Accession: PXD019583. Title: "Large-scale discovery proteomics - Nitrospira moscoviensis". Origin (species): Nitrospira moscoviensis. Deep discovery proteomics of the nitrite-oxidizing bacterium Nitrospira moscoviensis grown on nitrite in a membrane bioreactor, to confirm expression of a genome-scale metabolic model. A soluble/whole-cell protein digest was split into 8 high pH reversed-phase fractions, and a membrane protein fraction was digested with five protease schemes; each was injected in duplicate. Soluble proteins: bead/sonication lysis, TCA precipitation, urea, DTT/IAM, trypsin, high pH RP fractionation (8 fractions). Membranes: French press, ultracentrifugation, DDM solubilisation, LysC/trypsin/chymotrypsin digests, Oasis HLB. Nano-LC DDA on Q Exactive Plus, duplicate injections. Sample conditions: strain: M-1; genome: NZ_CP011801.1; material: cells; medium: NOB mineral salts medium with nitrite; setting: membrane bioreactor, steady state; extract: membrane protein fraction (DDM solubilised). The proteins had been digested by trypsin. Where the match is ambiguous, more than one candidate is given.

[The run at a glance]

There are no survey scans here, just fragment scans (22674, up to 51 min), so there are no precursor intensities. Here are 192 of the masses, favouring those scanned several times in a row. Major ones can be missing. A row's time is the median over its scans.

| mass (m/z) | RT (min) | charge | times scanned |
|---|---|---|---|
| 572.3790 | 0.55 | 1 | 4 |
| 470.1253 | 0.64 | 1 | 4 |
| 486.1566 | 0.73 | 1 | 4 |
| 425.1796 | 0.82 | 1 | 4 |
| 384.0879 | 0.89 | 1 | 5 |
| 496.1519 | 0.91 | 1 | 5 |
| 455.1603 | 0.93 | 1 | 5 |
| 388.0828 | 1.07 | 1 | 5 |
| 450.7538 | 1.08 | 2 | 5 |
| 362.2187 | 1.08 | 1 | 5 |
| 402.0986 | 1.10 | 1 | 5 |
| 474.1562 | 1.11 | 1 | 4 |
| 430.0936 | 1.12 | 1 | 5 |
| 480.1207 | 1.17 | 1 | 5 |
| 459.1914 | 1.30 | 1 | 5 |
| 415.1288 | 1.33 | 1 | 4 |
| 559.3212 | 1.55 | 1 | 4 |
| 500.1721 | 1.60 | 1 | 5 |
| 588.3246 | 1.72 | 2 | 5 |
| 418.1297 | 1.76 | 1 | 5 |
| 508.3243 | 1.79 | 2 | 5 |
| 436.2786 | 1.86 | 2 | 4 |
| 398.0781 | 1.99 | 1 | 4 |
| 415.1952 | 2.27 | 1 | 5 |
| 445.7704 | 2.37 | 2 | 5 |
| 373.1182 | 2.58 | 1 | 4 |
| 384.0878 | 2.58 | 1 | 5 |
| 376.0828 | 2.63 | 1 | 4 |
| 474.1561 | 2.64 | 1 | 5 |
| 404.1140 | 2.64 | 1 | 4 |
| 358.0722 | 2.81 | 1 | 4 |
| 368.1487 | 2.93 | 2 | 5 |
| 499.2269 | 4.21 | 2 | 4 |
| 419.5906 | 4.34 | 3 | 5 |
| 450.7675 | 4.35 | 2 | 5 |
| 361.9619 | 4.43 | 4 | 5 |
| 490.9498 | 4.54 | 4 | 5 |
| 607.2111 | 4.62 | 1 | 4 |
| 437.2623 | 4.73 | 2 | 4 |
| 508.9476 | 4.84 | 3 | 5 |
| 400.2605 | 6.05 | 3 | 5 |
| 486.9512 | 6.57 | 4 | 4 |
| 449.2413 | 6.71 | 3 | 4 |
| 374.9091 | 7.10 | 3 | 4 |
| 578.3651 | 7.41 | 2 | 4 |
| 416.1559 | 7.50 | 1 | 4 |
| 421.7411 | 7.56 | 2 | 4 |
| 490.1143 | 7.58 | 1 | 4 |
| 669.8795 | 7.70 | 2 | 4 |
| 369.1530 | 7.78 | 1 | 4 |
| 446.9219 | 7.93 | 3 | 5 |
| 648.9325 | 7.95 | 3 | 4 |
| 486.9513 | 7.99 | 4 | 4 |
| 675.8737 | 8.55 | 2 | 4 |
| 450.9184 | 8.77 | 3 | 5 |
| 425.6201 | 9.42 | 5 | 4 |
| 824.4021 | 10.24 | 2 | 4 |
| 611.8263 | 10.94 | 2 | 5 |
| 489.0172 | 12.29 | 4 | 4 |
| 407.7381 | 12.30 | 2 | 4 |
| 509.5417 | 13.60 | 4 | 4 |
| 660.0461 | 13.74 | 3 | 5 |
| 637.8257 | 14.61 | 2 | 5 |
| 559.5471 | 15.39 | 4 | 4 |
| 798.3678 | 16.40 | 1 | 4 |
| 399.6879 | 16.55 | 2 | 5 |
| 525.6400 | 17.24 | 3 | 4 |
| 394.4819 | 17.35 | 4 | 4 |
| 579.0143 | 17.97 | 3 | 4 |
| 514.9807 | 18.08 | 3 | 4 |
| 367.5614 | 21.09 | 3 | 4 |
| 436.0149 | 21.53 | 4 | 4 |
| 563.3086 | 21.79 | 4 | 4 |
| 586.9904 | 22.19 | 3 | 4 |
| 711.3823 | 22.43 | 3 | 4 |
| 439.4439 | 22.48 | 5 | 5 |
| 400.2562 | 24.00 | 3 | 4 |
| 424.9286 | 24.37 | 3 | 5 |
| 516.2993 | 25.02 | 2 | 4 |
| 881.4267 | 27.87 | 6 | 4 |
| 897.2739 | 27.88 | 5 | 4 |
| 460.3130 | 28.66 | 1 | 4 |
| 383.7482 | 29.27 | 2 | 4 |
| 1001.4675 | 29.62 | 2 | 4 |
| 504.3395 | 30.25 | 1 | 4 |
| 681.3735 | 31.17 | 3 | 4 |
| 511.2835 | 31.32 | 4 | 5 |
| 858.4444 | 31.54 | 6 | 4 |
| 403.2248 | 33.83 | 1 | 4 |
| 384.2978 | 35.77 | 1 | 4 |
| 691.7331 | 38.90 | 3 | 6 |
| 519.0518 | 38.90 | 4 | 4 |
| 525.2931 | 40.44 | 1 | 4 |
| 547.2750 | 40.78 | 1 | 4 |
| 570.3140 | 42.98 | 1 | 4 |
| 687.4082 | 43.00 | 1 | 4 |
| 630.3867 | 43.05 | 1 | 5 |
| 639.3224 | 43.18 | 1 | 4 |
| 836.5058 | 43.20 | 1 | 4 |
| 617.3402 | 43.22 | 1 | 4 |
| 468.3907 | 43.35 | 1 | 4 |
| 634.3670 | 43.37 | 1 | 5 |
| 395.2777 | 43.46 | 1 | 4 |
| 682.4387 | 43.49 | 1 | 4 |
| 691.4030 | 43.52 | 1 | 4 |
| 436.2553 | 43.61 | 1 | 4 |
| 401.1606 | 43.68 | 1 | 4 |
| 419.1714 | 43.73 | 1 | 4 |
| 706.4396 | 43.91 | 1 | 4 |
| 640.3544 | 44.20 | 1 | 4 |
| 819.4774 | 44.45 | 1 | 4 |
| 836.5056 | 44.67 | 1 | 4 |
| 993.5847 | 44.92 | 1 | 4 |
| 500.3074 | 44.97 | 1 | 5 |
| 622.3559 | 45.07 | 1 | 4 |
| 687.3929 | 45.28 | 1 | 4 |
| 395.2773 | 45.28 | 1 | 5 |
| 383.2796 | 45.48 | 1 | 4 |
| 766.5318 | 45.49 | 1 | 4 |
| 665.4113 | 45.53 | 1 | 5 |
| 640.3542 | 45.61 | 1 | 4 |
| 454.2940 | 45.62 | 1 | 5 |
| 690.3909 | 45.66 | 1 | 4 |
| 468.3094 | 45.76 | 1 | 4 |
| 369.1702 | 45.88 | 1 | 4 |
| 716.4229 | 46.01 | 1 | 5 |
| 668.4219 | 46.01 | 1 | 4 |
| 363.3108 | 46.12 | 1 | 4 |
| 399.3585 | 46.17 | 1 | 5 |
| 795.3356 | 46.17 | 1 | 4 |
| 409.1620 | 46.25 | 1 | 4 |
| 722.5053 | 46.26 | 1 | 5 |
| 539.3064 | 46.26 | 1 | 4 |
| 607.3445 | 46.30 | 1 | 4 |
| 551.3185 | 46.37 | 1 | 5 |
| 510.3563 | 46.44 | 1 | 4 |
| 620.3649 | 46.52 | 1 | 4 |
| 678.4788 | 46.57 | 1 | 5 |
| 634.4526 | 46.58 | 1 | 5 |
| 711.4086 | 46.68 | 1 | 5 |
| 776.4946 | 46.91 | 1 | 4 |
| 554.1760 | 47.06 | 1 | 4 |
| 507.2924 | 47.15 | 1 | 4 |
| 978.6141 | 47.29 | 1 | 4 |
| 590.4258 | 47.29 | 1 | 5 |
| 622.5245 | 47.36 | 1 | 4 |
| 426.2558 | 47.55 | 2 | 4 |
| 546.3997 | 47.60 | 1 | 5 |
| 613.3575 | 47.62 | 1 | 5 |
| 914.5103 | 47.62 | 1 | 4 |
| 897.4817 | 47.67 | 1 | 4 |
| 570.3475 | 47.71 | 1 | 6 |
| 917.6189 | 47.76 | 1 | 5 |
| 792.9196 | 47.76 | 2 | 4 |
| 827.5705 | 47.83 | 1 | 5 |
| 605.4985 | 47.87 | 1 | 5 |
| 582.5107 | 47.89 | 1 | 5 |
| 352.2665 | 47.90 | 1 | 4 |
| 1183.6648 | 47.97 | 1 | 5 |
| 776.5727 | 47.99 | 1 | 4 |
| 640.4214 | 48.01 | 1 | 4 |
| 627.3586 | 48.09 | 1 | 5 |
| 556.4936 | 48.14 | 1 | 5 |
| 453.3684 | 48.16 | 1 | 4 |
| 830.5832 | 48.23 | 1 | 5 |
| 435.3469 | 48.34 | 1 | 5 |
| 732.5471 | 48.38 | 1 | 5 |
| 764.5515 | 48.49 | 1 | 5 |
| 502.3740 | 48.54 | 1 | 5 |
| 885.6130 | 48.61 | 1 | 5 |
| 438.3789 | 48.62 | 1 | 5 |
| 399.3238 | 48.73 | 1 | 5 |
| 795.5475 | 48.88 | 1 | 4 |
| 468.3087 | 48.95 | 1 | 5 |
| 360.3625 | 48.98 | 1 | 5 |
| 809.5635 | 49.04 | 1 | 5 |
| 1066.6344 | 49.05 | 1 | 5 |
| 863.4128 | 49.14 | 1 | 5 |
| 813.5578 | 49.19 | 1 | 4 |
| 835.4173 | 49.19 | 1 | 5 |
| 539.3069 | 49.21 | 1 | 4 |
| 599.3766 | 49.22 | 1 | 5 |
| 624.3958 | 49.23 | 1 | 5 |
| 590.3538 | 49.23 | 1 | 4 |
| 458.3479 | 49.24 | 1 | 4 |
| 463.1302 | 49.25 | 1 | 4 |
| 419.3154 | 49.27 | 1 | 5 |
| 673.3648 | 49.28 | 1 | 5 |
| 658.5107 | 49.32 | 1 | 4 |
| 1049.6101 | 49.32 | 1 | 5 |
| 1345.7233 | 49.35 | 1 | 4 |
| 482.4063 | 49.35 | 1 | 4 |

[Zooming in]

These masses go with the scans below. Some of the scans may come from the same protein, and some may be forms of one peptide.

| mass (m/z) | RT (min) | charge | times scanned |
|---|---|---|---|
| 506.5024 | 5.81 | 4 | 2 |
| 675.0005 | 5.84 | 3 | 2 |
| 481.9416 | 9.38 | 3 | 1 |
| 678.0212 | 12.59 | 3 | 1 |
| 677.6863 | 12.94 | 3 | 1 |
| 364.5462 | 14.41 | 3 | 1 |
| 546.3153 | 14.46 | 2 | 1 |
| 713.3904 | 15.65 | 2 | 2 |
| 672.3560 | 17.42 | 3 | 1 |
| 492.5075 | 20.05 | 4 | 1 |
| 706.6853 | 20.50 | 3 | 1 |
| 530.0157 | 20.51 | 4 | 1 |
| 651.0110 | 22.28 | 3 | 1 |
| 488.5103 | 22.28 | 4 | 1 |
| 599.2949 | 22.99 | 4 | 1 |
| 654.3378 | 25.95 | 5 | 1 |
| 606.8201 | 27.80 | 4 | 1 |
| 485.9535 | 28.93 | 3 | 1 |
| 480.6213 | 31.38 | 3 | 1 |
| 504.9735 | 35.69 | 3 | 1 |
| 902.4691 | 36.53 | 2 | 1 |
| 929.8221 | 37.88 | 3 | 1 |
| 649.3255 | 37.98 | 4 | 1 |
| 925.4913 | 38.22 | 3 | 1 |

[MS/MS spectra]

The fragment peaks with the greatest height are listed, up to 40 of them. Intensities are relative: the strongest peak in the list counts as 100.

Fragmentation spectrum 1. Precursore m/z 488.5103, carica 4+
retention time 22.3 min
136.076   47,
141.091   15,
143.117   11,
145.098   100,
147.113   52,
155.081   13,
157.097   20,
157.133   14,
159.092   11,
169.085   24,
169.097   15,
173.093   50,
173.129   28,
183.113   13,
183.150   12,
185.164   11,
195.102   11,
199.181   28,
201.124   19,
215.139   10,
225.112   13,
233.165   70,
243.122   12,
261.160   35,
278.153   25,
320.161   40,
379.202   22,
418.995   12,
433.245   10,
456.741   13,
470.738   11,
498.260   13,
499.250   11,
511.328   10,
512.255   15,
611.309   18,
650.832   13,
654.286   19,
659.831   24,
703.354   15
Explained peaks:
y1 +K	147.113
y2 +M	278.153
y3 +T	379.202
y10^2	611.309
y11^2 +P	659.831
y12^2 +S	703.354
b2 +TA	173.093
b3 +F	320.161
b4 +L	433.245
y11-18^2	650.832
b2-18	155.081
a2	145.098
internal-IS-28	173.129
internal-IS-18	183.113
internal-IS	201.124
internal-FL-28	233.165
internal-FL	261.160
imm(Y)	136.076
Candidate: TAFLISPGSERIYHTMK (prob. 0.99)
Source protein: Aconitate hydratase A (acnA, A0A0K2G845)

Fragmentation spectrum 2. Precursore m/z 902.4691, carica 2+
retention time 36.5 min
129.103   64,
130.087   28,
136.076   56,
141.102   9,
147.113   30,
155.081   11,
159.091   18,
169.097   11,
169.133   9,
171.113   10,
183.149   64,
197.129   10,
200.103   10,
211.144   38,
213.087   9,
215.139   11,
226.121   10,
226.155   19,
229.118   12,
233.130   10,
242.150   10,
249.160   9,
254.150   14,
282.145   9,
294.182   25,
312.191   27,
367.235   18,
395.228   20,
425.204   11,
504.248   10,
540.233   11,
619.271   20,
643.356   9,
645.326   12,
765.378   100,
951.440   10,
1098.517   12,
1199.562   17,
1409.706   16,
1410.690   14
Explained peaks:
y1 +K	147.113
y3 +YD	425.204
y4 +D	540.233
y6 +PK	765.378
y8 +AD	951.440
y9 +F	1098.517
y10 +T	1199.562
y12 +PL	1409.706
b3 +[Gln->pyro-Glu]-QGI	282.145
b4 +L	395.228
y1-18	129.103
y1-17	130.087
a3	254.150
a4	367.235
internal-GI	171.113
internal-LP-28	183.149
internal-LT-18	197.129
internal-LP	211.144
internal-DP	213.087
internal-LT	215.139
internal-PK	226.155
internal-PLT-18	294.182
internal-PLT	312.191
internal-PKDY	504.248
internal-PKDYD	619.271
internal-PLTFAD	645.326
imm(Y)	136.076
Candidate: [Gln->pyro-Glu]-QGILPLTFADPKDYDK (prob. 0.90)
Source protein: Aconitate hydratase A (acnA, A0A0K2G845)

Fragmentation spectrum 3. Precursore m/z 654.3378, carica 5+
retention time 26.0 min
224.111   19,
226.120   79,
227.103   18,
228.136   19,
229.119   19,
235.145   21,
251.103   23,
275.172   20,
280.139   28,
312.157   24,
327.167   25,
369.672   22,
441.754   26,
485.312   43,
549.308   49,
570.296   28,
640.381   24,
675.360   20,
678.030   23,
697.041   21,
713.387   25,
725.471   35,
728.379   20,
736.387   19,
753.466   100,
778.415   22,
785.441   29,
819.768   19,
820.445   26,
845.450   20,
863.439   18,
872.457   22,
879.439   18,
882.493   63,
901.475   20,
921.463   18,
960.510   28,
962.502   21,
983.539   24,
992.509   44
Explained peaks: none
Candidate: no peptide assigned

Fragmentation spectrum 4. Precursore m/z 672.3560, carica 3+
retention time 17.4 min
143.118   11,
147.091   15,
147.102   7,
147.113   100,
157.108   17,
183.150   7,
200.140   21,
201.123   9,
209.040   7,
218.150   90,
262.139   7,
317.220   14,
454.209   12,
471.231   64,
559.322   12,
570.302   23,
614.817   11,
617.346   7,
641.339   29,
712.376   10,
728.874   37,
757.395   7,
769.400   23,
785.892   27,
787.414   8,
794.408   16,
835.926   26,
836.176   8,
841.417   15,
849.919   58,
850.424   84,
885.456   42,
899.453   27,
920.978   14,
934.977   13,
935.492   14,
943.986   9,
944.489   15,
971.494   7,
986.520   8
Explained peaks:
y1 +K	147.113
y2 +A	218.150
y3 +V	317.220
y6 +GGQ	559.322
b4	471.231
b5 +V	570.302
b6 +A	641.339
b7 +A	712.376
b8 +G	769.400
b12^2	614.817
b14^2 +LD	728.874
b16^2 +GG	785.892
b17^2 +Q	849.919
b18^2 +V	899.453
b19^2 +A	934.977
y2-18	200.140
y2-17	201.123
y19-18^2	920.978
b4-17	454.209
b17-17^2	841.417
b17^2 13C	850.424
Candidate: RQADVAAGMATRLDGGQVAK (prob. 0.99)
Source protein: Lipoprotein (NITMOv2_1444, A0A0K2GA76)

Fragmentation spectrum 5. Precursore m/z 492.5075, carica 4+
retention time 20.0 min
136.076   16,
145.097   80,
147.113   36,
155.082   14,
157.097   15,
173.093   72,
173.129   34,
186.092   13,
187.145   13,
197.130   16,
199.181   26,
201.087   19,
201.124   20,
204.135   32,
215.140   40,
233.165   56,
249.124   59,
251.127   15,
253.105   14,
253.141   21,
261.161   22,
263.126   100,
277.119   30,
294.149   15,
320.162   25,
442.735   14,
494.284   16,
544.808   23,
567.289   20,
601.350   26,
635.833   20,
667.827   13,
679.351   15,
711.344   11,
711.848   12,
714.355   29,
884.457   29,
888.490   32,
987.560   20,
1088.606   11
Against scan 1, the neutral mass is about 15.99 Da heavier. The peaks in common include scan 1's b2, b3 and y1. Shifted by that mass, divided by the ion's charge: that scan's y2 to 294.149, y11^2 to 667.827, y12^2 to 711.344.
Explained peaks:
y1 +K	147.113
y2 +M[Oxidation]	294.149
y11^2	667.827
y12^2 +S	711.344
b2 +TA	173.093
b3 +F	320.162
y2-17	277.119
y11-64^2	635.833
y12-64^2	679.351
b2-18	155.082
a2	145.097
imm(Y)	136.076
y12^2 13C	711.848
Candidate: TAFLISPGSERIYHTM[Oxidation]K (prob. 0.90)
Source protein: Aconitate hydratase A (acnA, A0A0K2G845)

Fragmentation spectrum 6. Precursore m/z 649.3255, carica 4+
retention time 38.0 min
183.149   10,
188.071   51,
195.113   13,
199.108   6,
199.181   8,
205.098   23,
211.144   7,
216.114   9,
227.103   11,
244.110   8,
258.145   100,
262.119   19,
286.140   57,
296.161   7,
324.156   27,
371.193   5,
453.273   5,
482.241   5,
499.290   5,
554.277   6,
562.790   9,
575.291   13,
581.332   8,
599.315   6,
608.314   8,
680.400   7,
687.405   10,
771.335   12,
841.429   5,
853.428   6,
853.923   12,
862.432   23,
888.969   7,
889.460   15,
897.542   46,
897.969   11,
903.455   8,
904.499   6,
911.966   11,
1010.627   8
Explained peaks:
y1 +W	205.098
y2 +G	262.119
b3 +RWR	499.290
b8^2	562.790
b13^2	862.432
b13^3	575.291
b14^2 +V	911.966
b14^3	608.314
y2-18	244.110
b8-17^2	554.277
b13-18^2	853.428
b13-17^2	853.923
b14-17^2	903.455
internal-PPE	324.156
Candidate: RWREQRPDGWWLGVPPEWGW with an M+1 precursor (prob. 0.90)
Source protein: Lipoprotein (NITMOv2_1444, A0A0K2GA76)

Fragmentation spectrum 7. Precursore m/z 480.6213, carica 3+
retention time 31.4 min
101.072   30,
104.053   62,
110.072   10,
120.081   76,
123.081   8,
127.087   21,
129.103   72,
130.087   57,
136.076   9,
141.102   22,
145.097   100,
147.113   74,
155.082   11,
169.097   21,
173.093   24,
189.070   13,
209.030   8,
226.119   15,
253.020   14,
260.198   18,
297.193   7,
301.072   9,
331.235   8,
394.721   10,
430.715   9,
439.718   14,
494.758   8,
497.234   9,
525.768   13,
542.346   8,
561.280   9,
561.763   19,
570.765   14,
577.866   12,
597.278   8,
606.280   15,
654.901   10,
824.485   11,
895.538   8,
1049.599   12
Explained peaks:
y1 +K	147.113
y2 +L	260.198
y3 +A	331.235
y10^2	542.346
y11^2 +A	577.866
y13^2 +GP	654.901
b2 +MG	189.070
y1-18	129.103
y1-17	130.087
internal-GPA	226.119
imm(M)	104.053
Candidate: MGPAVVDRVIAALK (prob. 0.99)
Source protein: HEAT repeat domain-containing protein (NITMOv2_4500, A0A0K2GJ22)

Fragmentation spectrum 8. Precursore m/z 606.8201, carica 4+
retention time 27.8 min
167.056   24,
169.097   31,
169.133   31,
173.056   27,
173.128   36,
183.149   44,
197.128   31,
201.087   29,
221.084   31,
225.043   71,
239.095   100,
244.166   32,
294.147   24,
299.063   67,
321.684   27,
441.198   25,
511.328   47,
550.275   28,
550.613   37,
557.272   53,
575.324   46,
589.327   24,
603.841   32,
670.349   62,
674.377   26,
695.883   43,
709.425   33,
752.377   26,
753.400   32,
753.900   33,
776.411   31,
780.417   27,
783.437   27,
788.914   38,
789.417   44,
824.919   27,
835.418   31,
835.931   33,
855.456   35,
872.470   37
Explained peaks:
y10^2	603.841
b2 +DG	173.056
b5 +IDR	557.272
b6 +L	670.349
b7 +I	783.437
Candidate: DGIDRLIADTM[Oxidation]IEQRSLRPAH with an M+1 precursor (prob. 0.85); or another sequence or form (prob. 0.15)
Source protein: Lipoprotein (NITMOv2_0584, A0A0K2G7W4)

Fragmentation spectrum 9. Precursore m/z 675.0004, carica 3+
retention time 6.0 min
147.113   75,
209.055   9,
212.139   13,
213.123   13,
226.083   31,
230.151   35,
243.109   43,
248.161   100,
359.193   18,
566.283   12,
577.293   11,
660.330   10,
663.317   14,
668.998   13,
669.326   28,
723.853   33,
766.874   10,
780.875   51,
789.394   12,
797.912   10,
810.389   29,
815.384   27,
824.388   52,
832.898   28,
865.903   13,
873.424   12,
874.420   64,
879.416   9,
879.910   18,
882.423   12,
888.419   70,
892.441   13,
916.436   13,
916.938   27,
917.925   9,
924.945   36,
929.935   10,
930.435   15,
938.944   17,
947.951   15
Explained peaks:
y1 +K	147.113
y2 +T	248.161
y5 +NSQ	577.293
y8 +SVE	892.441
y14^2	797.912
b2 +NQ	243.109
b10^2	566.283
b13^2 +SVE	723.853
b14^2 +N	780.875
b15^2 +S	824.388
b16^2 +Q	888.419
b17^2 +T	938.944
y2-18	230.151
y3-17	359.193
y8-18	874.420
y14-17^2	789.394
y16-17^2	882.423
b2-17	226.083
b15-18^2	815.384
b16-18^2	879.416
b16-17^2	879.910
b17-18^2	929.935
b17-17^2	930.435
p-18^3	668.998
p-17^3	669.326
Candidate: NQADRSTTTRSVENSQTK (prob. 0.90)
Source protein: Lipoprotein (NITMOv2_0584, A0A0K2G7W4)

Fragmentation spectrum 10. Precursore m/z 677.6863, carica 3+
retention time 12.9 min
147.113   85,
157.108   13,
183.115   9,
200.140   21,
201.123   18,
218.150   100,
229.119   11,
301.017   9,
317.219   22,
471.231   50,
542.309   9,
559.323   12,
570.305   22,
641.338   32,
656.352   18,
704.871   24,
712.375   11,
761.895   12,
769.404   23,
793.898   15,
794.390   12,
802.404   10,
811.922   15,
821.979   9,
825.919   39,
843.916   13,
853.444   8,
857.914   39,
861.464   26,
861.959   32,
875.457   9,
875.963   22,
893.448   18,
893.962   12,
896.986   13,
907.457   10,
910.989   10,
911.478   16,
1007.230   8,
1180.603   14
Against scan 4, the neutral mass is about 15.99 Da heavier. Shared peaks include that scan's b5, b6, b7, b8, y1, y2, y3 and y6. Shifted by that mass, divided by the ion's charge: scan 4's b16^2 to 793.898, b17^2 to 857.914, b18^2 to 907.457.
Explained peaks:
y1 +K	147.113
y2 +A	218.150
y3 +V	317.219
y6 +GGQ	559.323
b4	471.231
b5 +V	570.305
b6 +A	641.338
b7 +A	712.375
b8 +G	769.404
b16^2	793.898
b17^2 +Q	857.914
b18^2 +V	907.457
y2-18	200.140
y2-17	201.123
a5	542.309
p-64^3	656.352
internal-LD	229.119
Candidate: RQADVAAGM[Oxidation]ATRLDGGQVAK (prob. 0.99)
Source protein: Lipoprotein (NITMOv2_1444, A0A0K2GA76)

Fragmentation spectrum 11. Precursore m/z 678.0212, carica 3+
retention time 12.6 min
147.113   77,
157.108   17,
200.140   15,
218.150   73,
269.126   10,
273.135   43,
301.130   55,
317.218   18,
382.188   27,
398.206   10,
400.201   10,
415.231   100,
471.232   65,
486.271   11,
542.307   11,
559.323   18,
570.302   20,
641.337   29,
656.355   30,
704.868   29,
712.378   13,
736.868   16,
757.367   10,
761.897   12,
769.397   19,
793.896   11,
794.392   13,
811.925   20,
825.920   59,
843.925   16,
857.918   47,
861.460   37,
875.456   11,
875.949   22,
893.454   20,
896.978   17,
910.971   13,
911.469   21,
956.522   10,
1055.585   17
Explained peaks:
y1 +K	147.113
y2 +A	218.150
y3 +V	317.218
y6 +GGQ	559.323
b4	471.232
b5 +V	570.302
b6 +A	641.337
b7 +A	712.378
b8 +G	769.397
b14^2	736.868
b16^2 +GG	793.896
b17^2 +Q	857.918
y2-18	200.140
a5	542.307
p-64^3	656.355
internal-TRLD	486.271
b16^2 13C	794.392
Candidate: RQADVAAGM[Oxidation]ATRLDGGQVAK with an M+1 precursor (prob. 0.99)
Source protein: Lipoprotein (NITMOv2_1444, A0A0K2GA76)

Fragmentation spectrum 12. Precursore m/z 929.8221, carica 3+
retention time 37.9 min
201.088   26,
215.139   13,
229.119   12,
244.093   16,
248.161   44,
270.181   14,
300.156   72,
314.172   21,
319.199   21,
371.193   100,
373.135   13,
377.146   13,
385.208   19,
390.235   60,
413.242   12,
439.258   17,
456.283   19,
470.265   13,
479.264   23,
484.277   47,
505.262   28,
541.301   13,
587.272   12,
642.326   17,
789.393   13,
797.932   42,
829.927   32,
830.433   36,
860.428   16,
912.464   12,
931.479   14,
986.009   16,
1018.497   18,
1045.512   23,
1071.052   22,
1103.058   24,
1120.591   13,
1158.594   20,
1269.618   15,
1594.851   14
Explained peaks:
y2 +TK	248.161
y3 +A	319.199
y4 +A	390.235
y5 +D	505.262
y15^2	829.927
y20^2	1103.058
b3 +AVE	300.156
b4 +A	371.193
b5 +L	484.277
y15-64	1594.851
y15-64^2	797.932
y20-64^2	1071.052
a5	456.283
internal-EA	201.088
internal-VE	229.119
internal-LVG	270.181
internal-EAL	314.172
internal-FND	377.146
internal-VEAL	413.242
y15^2 13C	830.433
Candidate: AVEALVGLFNDPIM[Oxidation]EVRNQAVDAATK (prob. 0.90)
Source protein: HEAT repeat domain-containing protein (NITMOv2_4500, A0A0K2GJ22)

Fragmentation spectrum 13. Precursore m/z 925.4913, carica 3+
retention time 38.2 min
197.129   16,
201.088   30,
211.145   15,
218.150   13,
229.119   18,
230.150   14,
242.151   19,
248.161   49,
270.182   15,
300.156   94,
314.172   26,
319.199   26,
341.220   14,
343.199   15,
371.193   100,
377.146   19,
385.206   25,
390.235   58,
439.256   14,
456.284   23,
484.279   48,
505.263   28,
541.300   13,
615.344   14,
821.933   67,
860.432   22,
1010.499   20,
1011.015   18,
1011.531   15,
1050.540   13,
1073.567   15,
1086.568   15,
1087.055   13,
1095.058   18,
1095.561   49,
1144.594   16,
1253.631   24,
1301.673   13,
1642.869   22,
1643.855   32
Explained peaks:
y2 +TK	248.161
y3 +A	319.199
y4 +A	390.235
y5 +D	505.263
y10	1073.567
y12 +EV	1301.673
y15 +PIM	1642.869
y15^2	821.933
y20^2	1095.058
y21^2 +V	1144.594
b3 +AVE	300.156
b4 +A	371.193
b5 +L	484.279
y2-18	230.150
a4	343.199
a5	456.284
internal-EA	201.088
internal-PI	211.145
internal-VE	229.119
internal-LVG	270.182
internal-EAL	314.172
internal-ALVG	341.220
internal-FND	377.146
y20^2 13C	1095.561
Candidate: AVEALVGLFNDPIMEVRNQAVDAATK with an M+3 precursor (prob. 0.85); or another sequence or form (prob. 0.15)
Source protein: HEAT repeat domain-containing protein (NITMOv2_4500, A0A0K2GJ22)

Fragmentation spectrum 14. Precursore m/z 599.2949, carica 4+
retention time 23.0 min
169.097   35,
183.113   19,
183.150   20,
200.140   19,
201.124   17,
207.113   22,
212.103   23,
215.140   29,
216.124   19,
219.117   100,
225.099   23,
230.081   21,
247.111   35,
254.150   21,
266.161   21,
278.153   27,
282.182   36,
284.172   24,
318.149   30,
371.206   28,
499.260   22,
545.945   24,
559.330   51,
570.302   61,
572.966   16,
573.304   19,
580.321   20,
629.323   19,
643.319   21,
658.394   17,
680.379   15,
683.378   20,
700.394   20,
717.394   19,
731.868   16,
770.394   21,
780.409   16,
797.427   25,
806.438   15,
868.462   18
Explained peaks:
y2 +HK	284.172
y3 +S	371.206
y4 +Q	499.260
y5 +A	570.302
y6 +L	683.378
y7 +N	797.427
y8 +A	868.462
y14^2	770.394
b2 +M[Oxidation]V	247.111
b3 +A	318.149
y2-18	266.161
y7-17	780.409
b2-64	183.113
b3-64	254.150
a2	219.117
Candidate: M[Oxidation]VAYM[Oxidation]NITDRADLANLAQSHK (prob. 0.99)
Source protein: Aconitate hydratase A (acnA, A0A0K2G845)

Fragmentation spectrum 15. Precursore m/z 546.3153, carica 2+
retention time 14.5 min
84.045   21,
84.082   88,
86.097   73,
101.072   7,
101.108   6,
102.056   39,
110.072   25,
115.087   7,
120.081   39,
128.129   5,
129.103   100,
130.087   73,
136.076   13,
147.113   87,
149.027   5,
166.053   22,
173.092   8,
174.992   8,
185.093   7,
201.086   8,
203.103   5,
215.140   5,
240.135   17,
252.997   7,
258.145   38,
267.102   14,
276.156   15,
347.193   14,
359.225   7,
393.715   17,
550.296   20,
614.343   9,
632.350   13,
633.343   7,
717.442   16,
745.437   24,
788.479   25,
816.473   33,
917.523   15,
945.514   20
Explained peaks:
y1 +K	147.113
y2 +E	276.156
y3 +A	347.193
b6	632.350
b7 +L	745.437
b8 +A	816.473
b9 +E	945.514
y1-18	129.103
y1-17	130.087
y2-18	258.145
b6-18	614.343
a7	717.442
a8	788.479
a9	917.523
internal-AE-28	173.092
internal-AE	201.086
internal-LT	215.140
imm(E-18)	84.045
imm(K-17)	84.082
imm(L/I)	86.097
imm(K)	101.108
imm(E)	102.056
imm(F)	120.081
Candidate: FGRGLTLAEK (prob. 0.90)
Source protein: Aconitate hydratase A (acnA, A0A0K2G845)

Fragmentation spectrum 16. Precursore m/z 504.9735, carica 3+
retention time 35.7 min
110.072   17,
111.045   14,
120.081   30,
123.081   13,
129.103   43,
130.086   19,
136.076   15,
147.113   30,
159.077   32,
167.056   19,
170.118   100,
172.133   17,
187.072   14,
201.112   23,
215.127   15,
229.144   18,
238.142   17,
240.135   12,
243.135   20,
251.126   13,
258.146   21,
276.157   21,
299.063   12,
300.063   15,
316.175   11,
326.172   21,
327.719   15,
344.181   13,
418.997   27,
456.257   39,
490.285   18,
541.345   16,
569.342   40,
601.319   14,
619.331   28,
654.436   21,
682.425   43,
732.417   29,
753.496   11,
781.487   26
Explained peaks:
y1 +K	147.113
y2 +E	276.157
y4 +TL	490.285
y5 +E	619.331
y6 +L	732.417
b2 +DA	187.072
b4 +LR	456.257
b5 +L	569.342
b6 +I	682.425
b7 +V	781.487
y1-18	129.103
y1-17	130.086
y2-18	258.146
y5-18	601.319
a2	159.077
a5	541.345
a7	753.496
internal-LE	243.135
internal-LET-18	326.172
internal-LET	344.181
Candidate: DALRLIVLETLEK (prob. 0.99)
Source protein: HEAT repeat domain-containing protein (NITMOv2_4500, A0A0K2GJ22)

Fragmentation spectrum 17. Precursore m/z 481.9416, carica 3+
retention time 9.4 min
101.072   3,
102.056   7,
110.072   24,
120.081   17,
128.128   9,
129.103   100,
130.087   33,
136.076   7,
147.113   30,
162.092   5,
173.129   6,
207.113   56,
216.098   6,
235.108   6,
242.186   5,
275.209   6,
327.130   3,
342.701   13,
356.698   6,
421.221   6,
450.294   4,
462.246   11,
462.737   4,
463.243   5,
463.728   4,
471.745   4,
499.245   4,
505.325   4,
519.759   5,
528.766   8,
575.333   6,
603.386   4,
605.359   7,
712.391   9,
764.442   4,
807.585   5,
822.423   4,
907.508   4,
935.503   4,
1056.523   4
Explained peaks:
y1 +K	147.113
y2 +K	275.209
y5 +TNL	603.386
y10^2	605.359
b2 +SF	235.108
b4 +AR	462.246
b5 +I	575.333
b6 +H	712.391
b6^2	356.698
b7^2 +E	421.221
b8^2 +T	471.745
b9 +N	1056.523
b9^2	528.766
y1-18	129.103
y1-17	130.087
b8-18^2	462.737
b9-18^2	519.759
a2	207.113
internal-TN	216.098
internal-LK	242.186
imm(E)	102.056
imm(H)	110.072
imm(F)	120.081
Candidate: SFARIHETNLKK (prob. 0.99)
Source protein: Aconitate hydratase A (acnA, A0A0K2G845)

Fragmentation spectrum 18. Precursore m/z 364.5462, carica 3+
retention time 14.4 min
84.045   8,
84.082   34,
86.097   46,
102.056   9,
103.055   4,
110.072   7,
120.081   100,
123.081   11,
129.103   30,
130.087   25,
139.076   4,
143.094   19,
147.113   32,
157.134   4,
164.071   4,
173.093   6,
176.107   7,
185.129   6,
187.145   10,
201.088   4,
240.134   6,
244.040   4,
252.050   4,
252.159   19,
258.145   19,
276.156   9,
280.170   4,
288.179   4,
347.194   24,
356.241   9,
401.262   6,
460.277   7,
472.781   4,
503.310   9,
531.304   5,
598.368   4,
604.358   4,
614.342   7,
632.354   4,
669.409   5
The same neutral mass as scan 15, at another charge and at about the same time. Recurring here: that scan's b6, y1, y2 and y3.
Explained peaks:
y1 +K	147.113
y2 +E	276.156
y3 +A	347.194
y4 +L	460.277
y9^2	472.781
b5	531.304
b6 +T	632.354
y1-18	129.103
y1-17	130.087
y2-18	258.145
b6-18	614.342
a5	503.310
a6	604.358
internal-LA-28	157.134
internal-AE-28	173.093
internal-LA	185.129
internal-AE	201.088
imm(E-18)	84.045
imm(K-17)	84.082
imm(L/I)	86.097
imm(E)	102.056
imm(F)	120.081
Candidate: FGRGLTLAEK (prob. 0.99)
Source protein: Aconitate hydratase A (acnA, A0A0K2G845)

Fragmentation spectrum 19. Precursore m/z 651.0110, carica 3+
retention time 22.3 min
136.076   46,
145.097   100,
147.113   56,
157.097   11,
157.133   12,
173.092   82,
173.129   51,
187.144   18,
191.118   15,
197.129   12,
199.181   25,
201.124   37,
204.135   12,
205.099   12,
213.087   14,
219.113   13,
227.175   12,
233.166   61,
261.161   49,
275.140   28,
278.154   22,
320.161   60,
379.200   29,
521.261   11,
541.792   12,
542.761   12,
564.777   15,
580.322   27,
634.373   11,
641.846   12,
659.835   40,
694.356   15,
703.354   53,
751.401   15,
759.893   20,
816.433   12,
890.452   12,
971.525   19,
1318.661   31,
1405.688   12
Same neutral mass as scan 1, in a different charge state and at about the same time. Shared peaks include scan 1's b2, b3, y1, y2, y3, y11^2 and y12^2.
Explained peaks:
y1 +K	147.113
y2 +M	278.154
y3 +T	379.200
y11	1318.661
y11^2	659.835
y12 +S	1405.688
y12^2	703.354
y13^2 +I	759.893
y14^2 +L	816.433
b2 +TA	173.092
b3 +F	320.161
a2	145.097
internal-IS-28	173.129
internal-AF-28	191.118
internal-LI-28	199.181
internal-IS	201.124
internal-AF	219.113
internal-LI	227.175
internal-FL-28	233.166
internal-FL	261.161
imm(Y)	136.076
Candidate: TAFLISPGSERIYHTMK (prob. 0.99)
Source protein: Aconitate hydratase A (acnA, A0A0K2G845)

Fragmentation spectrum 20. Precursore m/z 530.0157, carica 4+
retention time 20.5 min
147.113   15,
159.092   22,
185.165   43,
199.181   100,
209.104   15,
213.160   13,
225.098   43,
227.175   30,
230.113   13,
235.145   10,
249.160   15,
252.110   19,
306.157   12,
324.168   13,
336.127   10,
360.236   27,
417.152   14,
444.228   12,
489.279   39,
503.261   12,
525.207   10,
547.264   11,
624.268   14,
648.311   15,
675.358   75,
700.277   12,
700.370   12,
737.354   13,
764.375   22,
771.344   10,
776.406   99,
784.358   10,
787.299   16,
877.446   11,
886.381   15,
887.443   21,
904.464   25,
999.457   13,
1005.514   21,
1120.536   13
Explained peaks:
y1 +K	147.113
y3 +RG	360.236
y4 +E	489.279
y5 +W	675.358
y6 +T	776.406
y7 +Q	904.464
y8 +T	1005.514
y8^2	503.261
y9 +D	1120.536
y13^2	784.358
b2 +IL	227.175
y7-17	887.443
a2	199.181
internal-LV-28	185.165
internal-HA	209.104
internal-LV	213.160
internal-SH	225.098
internal-TQ	230.113
internal-VSH-18	306.157
internal-VSH	324.168
imm(W)	159.092
Candidate: ILVSHADNFDTQTWERGK (prob. 0.99)
Source protein: Aconitate hydratase A (acnA, A0A0K2G845)

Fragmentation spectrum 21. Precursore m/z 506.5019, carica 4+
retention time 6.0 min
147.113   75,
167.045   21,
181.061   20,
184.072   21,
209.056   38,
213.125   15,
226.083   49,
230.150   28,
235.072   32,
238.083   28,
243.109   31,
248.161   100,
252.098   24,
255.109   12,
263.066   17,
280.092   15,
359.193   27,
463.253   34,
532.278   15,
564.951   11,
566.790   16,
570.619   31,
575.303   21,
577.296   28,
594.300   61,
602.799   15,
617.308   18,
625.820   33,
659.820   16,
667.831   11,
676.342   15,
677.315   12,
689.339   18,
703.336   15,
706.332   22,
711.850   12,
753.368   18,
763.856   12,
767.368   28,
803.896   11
The same neutral mass as scan 9, in a different charge state and at about the same time. Recurring here: scan 9's b2, y1, y2 and y5.
Explained peaks:
y1 +K	147.113
y2 +T	248.161
y4 +SQ	463.253
y5 +N	577.296
y6 +E	706.332
y10^2	575.303
y11^2 +T	625.820
y12^2 +T	676.342
y14^3 +RS	532.278
y15^3 +D	570.619
y16^3 +A	594.300
b2 +NQ	243.109
y2-18	230.150
y3-17	359.193
y10-17^2	566.790
y11-17^2	617.308
y12-17^2	667.831
b2-17	226.083
Candidate: NQADRSTTTRSVENSQTK (prob. 0.99)
Source protein: Lipoprotein (NITMOv2_0584, A0A0K2G7W4)

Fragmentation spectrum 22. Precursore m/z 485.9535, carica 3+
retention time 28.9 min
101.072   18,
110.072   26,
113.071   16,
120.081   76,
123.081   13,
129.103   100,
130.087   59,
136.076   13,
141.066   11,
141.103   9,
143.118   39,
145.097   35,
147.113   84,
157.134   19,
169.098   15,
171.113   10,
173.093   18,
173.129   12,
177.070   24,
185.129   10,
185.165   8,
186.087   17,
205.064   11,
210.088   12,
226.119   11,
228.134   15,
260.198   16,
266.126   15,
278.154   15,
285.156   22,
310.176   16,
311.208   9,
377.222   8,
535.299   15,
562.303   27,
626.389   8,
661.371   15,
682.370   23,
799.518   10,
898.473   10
Compared with scan 7, the neutral mass is about 16.00 Da heavier. Shared peaks include scan 7's y1 and y2. Shifted by that mass: scan 7's b2 to 205.064.
Explained peaks:
y1 +K	147.113
y2 +L	260.198
y12^2	626.389
b2 +M[Oxidation]G	205.064
y1-18	129.103
y1-17	130.087
b2-64	141.066
a2	177.070
internal-GPA	226.119
Candidate: M[Oxidation]GPAVVDRVIAALK (prob. 0.60); or another sequence or form (prob. 0.40)
Source protein: HEAT repeat domain-containing protein (NITMOv2_4500, A0A0K2GJ22), if the peptide is right

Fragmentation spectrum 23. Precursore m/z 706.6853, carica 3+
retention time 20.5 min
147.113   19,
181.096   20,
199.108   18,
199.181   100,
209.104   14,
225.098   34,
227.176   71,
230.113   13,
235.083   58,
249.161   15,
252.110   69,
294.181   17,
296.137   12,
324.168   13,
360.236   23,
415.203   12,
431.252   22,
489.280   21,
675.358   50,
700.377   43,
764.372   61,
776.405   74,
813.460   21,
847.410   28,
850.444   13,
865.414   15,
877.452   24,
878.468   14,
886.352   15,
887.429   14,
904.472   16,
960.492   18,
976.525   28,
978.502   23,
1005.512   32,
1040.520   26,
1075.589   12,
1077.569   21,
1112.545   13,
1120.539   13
Explained peaks:
y1 +K	147.113
y3 +RG	360.236
y4 +E	489.280
y5 +W	675.358
y6 +T	776.405
y7 +Q	904.472
y8 +T	1005.512
y9 +D	1120.539
b2 +IL	227.176
b8	850.444
b10 +FD	1112.545
a2	199.181
internal-HA	209.104
internal-SH	225.098
internal-TQ	230.113
internal-SHA	296.137
internal-VSH	324.168
Candidate: ILVSHADNFDTQTWERGK with an M+1 precursor (prob. 0.98)
Source protein: Aconitate hydratase A (acnA, A0A0K2G845)

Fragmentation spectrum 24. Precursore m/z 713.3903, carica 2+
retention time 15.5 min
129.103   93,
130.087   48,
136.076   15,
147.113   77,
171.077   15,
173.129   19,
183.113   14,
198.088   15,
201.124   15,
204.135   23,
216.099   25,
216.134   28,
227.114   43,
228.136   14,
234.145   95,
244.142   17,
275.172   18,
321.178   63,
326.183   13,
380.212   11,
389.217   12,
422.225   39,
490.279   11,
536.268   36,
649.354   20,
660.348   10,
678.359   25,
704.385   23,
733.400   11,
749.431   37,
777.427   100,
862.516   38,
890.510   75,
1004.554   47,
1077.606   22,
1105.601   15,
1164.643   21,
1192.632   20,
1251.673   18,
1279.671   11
Explained peaks:
y1 +K	147.113
y2 +S	234.145
y3 +S	321.178
y4 +T	422.225
y5 +N	536.268
y6 +I	649.354
b2 +SR	244.142
b4 +VF	490.279
b6 +ST	678.359
b7 +V	777.427
b7^2	389.217
b8 +I	890.510
b9 +N	1004.554
b10 +T	1105.601
b11 +S	1192.632
b12 +S	1279.671
y1-18	129.103
y1-17	130.087
y2-18	216.134
b2-17	227.114
b3-17	326.183
b6-18	660.348
b7-18^2	380.212
a7	749.431
a8	862.516
a10	1077.606
a11	1164.643
a12	1251.673
p-18^2	704.385
internal-TV-28	173.129
internal-TV-18	183.113
internal-NT-18	198.088
internal-TV	201.124
internal-NT	216.099
internal-IN	228.136
Candidate: SRVFSTVINTSSK (prob. 0.99)
Source protein: Lipoprotein (NITMOv2_0584, A0A0K2G7W4)

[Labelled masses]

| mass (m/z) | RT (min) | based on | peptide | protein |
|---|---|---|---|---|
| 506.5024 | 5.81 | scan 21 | NQADRSTTTRSVENSQTK | Lipoprotein (A0A0K2G7W4) |
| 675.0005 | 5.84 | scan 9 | NQADRSTTTRSVENSQTK | Lipoprotein (A0A0K2G7W4) |
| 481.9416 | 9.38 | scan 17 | SFARIHETNLKK | acnA |
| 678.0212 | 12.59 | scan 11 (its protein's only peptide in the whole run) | RQADVAAGM[Oxidation]ATRLDGGQVAK with an M+1 precursor | Lipoprotein (A0A0K2GA76) (rests on one peptide) |
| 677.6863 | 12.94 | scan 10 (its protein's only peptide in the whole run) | RQADVAAGM[Oxidation]ATRLDGGQVAK | Lipoprotein (A0A0K2GA76) (rests on one peptide) |
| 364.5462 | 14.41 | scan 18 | FGRGLTLAEK | acnA |
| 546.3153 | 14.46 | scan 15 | FGRGLTLAEK | acnA |
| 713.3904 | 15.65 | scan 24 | SRVFSTVINTSSK | Lipoprotein (A0A0K2G7W4) |
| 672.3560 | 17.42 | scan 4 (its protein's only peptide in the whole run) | RQADVAAGMATRLDGGQVAK | Lipoprotein (A0A0K2GA76) (rests on one peptide) |
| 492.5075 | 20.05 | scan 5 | TAFLISPGSERIYHTM[Oxidation]K | acnA |
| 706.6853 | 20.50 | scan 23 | ILVSHADNFDTQTWERGK with an M+1 precursor | acnA |
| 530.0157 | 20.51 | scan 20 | ILVSHADNFDTQTWERGK | acnA |
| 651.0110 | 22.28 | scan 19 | TAFLISPGSERIYHTMK | acnA |
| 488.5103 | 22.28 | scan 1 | TAFLISPGSERIYHTMK | acnA |
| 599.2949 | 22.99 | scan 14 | M[Oxidation]VAYM[Oxidation]NITDRADLANLAQSHK | acnA |
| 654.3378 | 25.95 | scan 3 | unlabelled | - |
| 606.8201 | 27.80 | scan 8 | DGIDRLIADTM[Oxidation]IEQRSLRPAH with an M+1 precursor | Lipoprotein (A0A0K2G7W4) |
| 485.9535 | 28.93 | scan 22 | M[Oxidation]GPAVVDRVIAALK (uncertain) | HEAT repeat domain-containing protein (A0A0K2GJ22), if the peptide is right |
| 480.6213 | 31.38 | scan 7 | MGPAVVDRVIAALK | HEAT repeat domain-containing protein (A0A0K2GJ22) |
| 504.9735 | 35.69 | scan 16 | DALRLIVLETLEK | HEAT repeat domain-containing protein (A0A0K2GJ22) |
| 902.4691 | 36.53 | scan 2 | [Gln->pyro-Glu]-QGILPLTFADPKDYDK | acnA |
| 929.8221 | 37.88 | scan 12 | AVEALVGLFNDPIM[Oxidation]EVRNQAVDAATK | HEAT repeat domain-containing protein (A0A0K2GJ22) |
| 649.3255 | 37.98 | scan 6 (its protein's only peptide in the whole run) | RWREQRPDGWWLGVPPEWGW with an M+1 precursor | Lipoprotein (A0A0K2GA76) (rests on one peptide) |
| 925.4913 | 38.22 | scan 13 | AVEALVGLFNDPIMEVRNQAVDAATK with an M+3 precursor | HEAT repeat domain-containing protein (A0A0K2GJ22) |

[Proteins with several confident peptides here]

- Scans 1, 2, 5, 14, 15, 17, 18, 19, 20 and 23: 6 peptides of Aconitate hydratase A (acnA, A0A0K2G845). These scans cover residues 24-51, 268-288, 383-399 and 662-689 of its 748 residues.
- Scans 4, 6, 10 and 11: 2 peptides of Lipoprotein (NITMOv2_1444, A0A0K2GA76). These scans cover residues 133-152 and 159-178 of its 178 residues.
- Scans 7, 12, 13 and 16: 3 peptides of HEAT repeat domain-containing protein (NITMOv2_4500, A0A0K2GJ22). These scans cover residues 66-105 and 400-412 of its 454 residues. Scan 22 may belong here too.
- Scans 8, 9, 21 and 24: 3 peptides of Lipoprotein (NITMOv2_0584, A0A0K2G7W4). These scans cover residues 136-148, 155-172 and 192-212 of its 212 residues.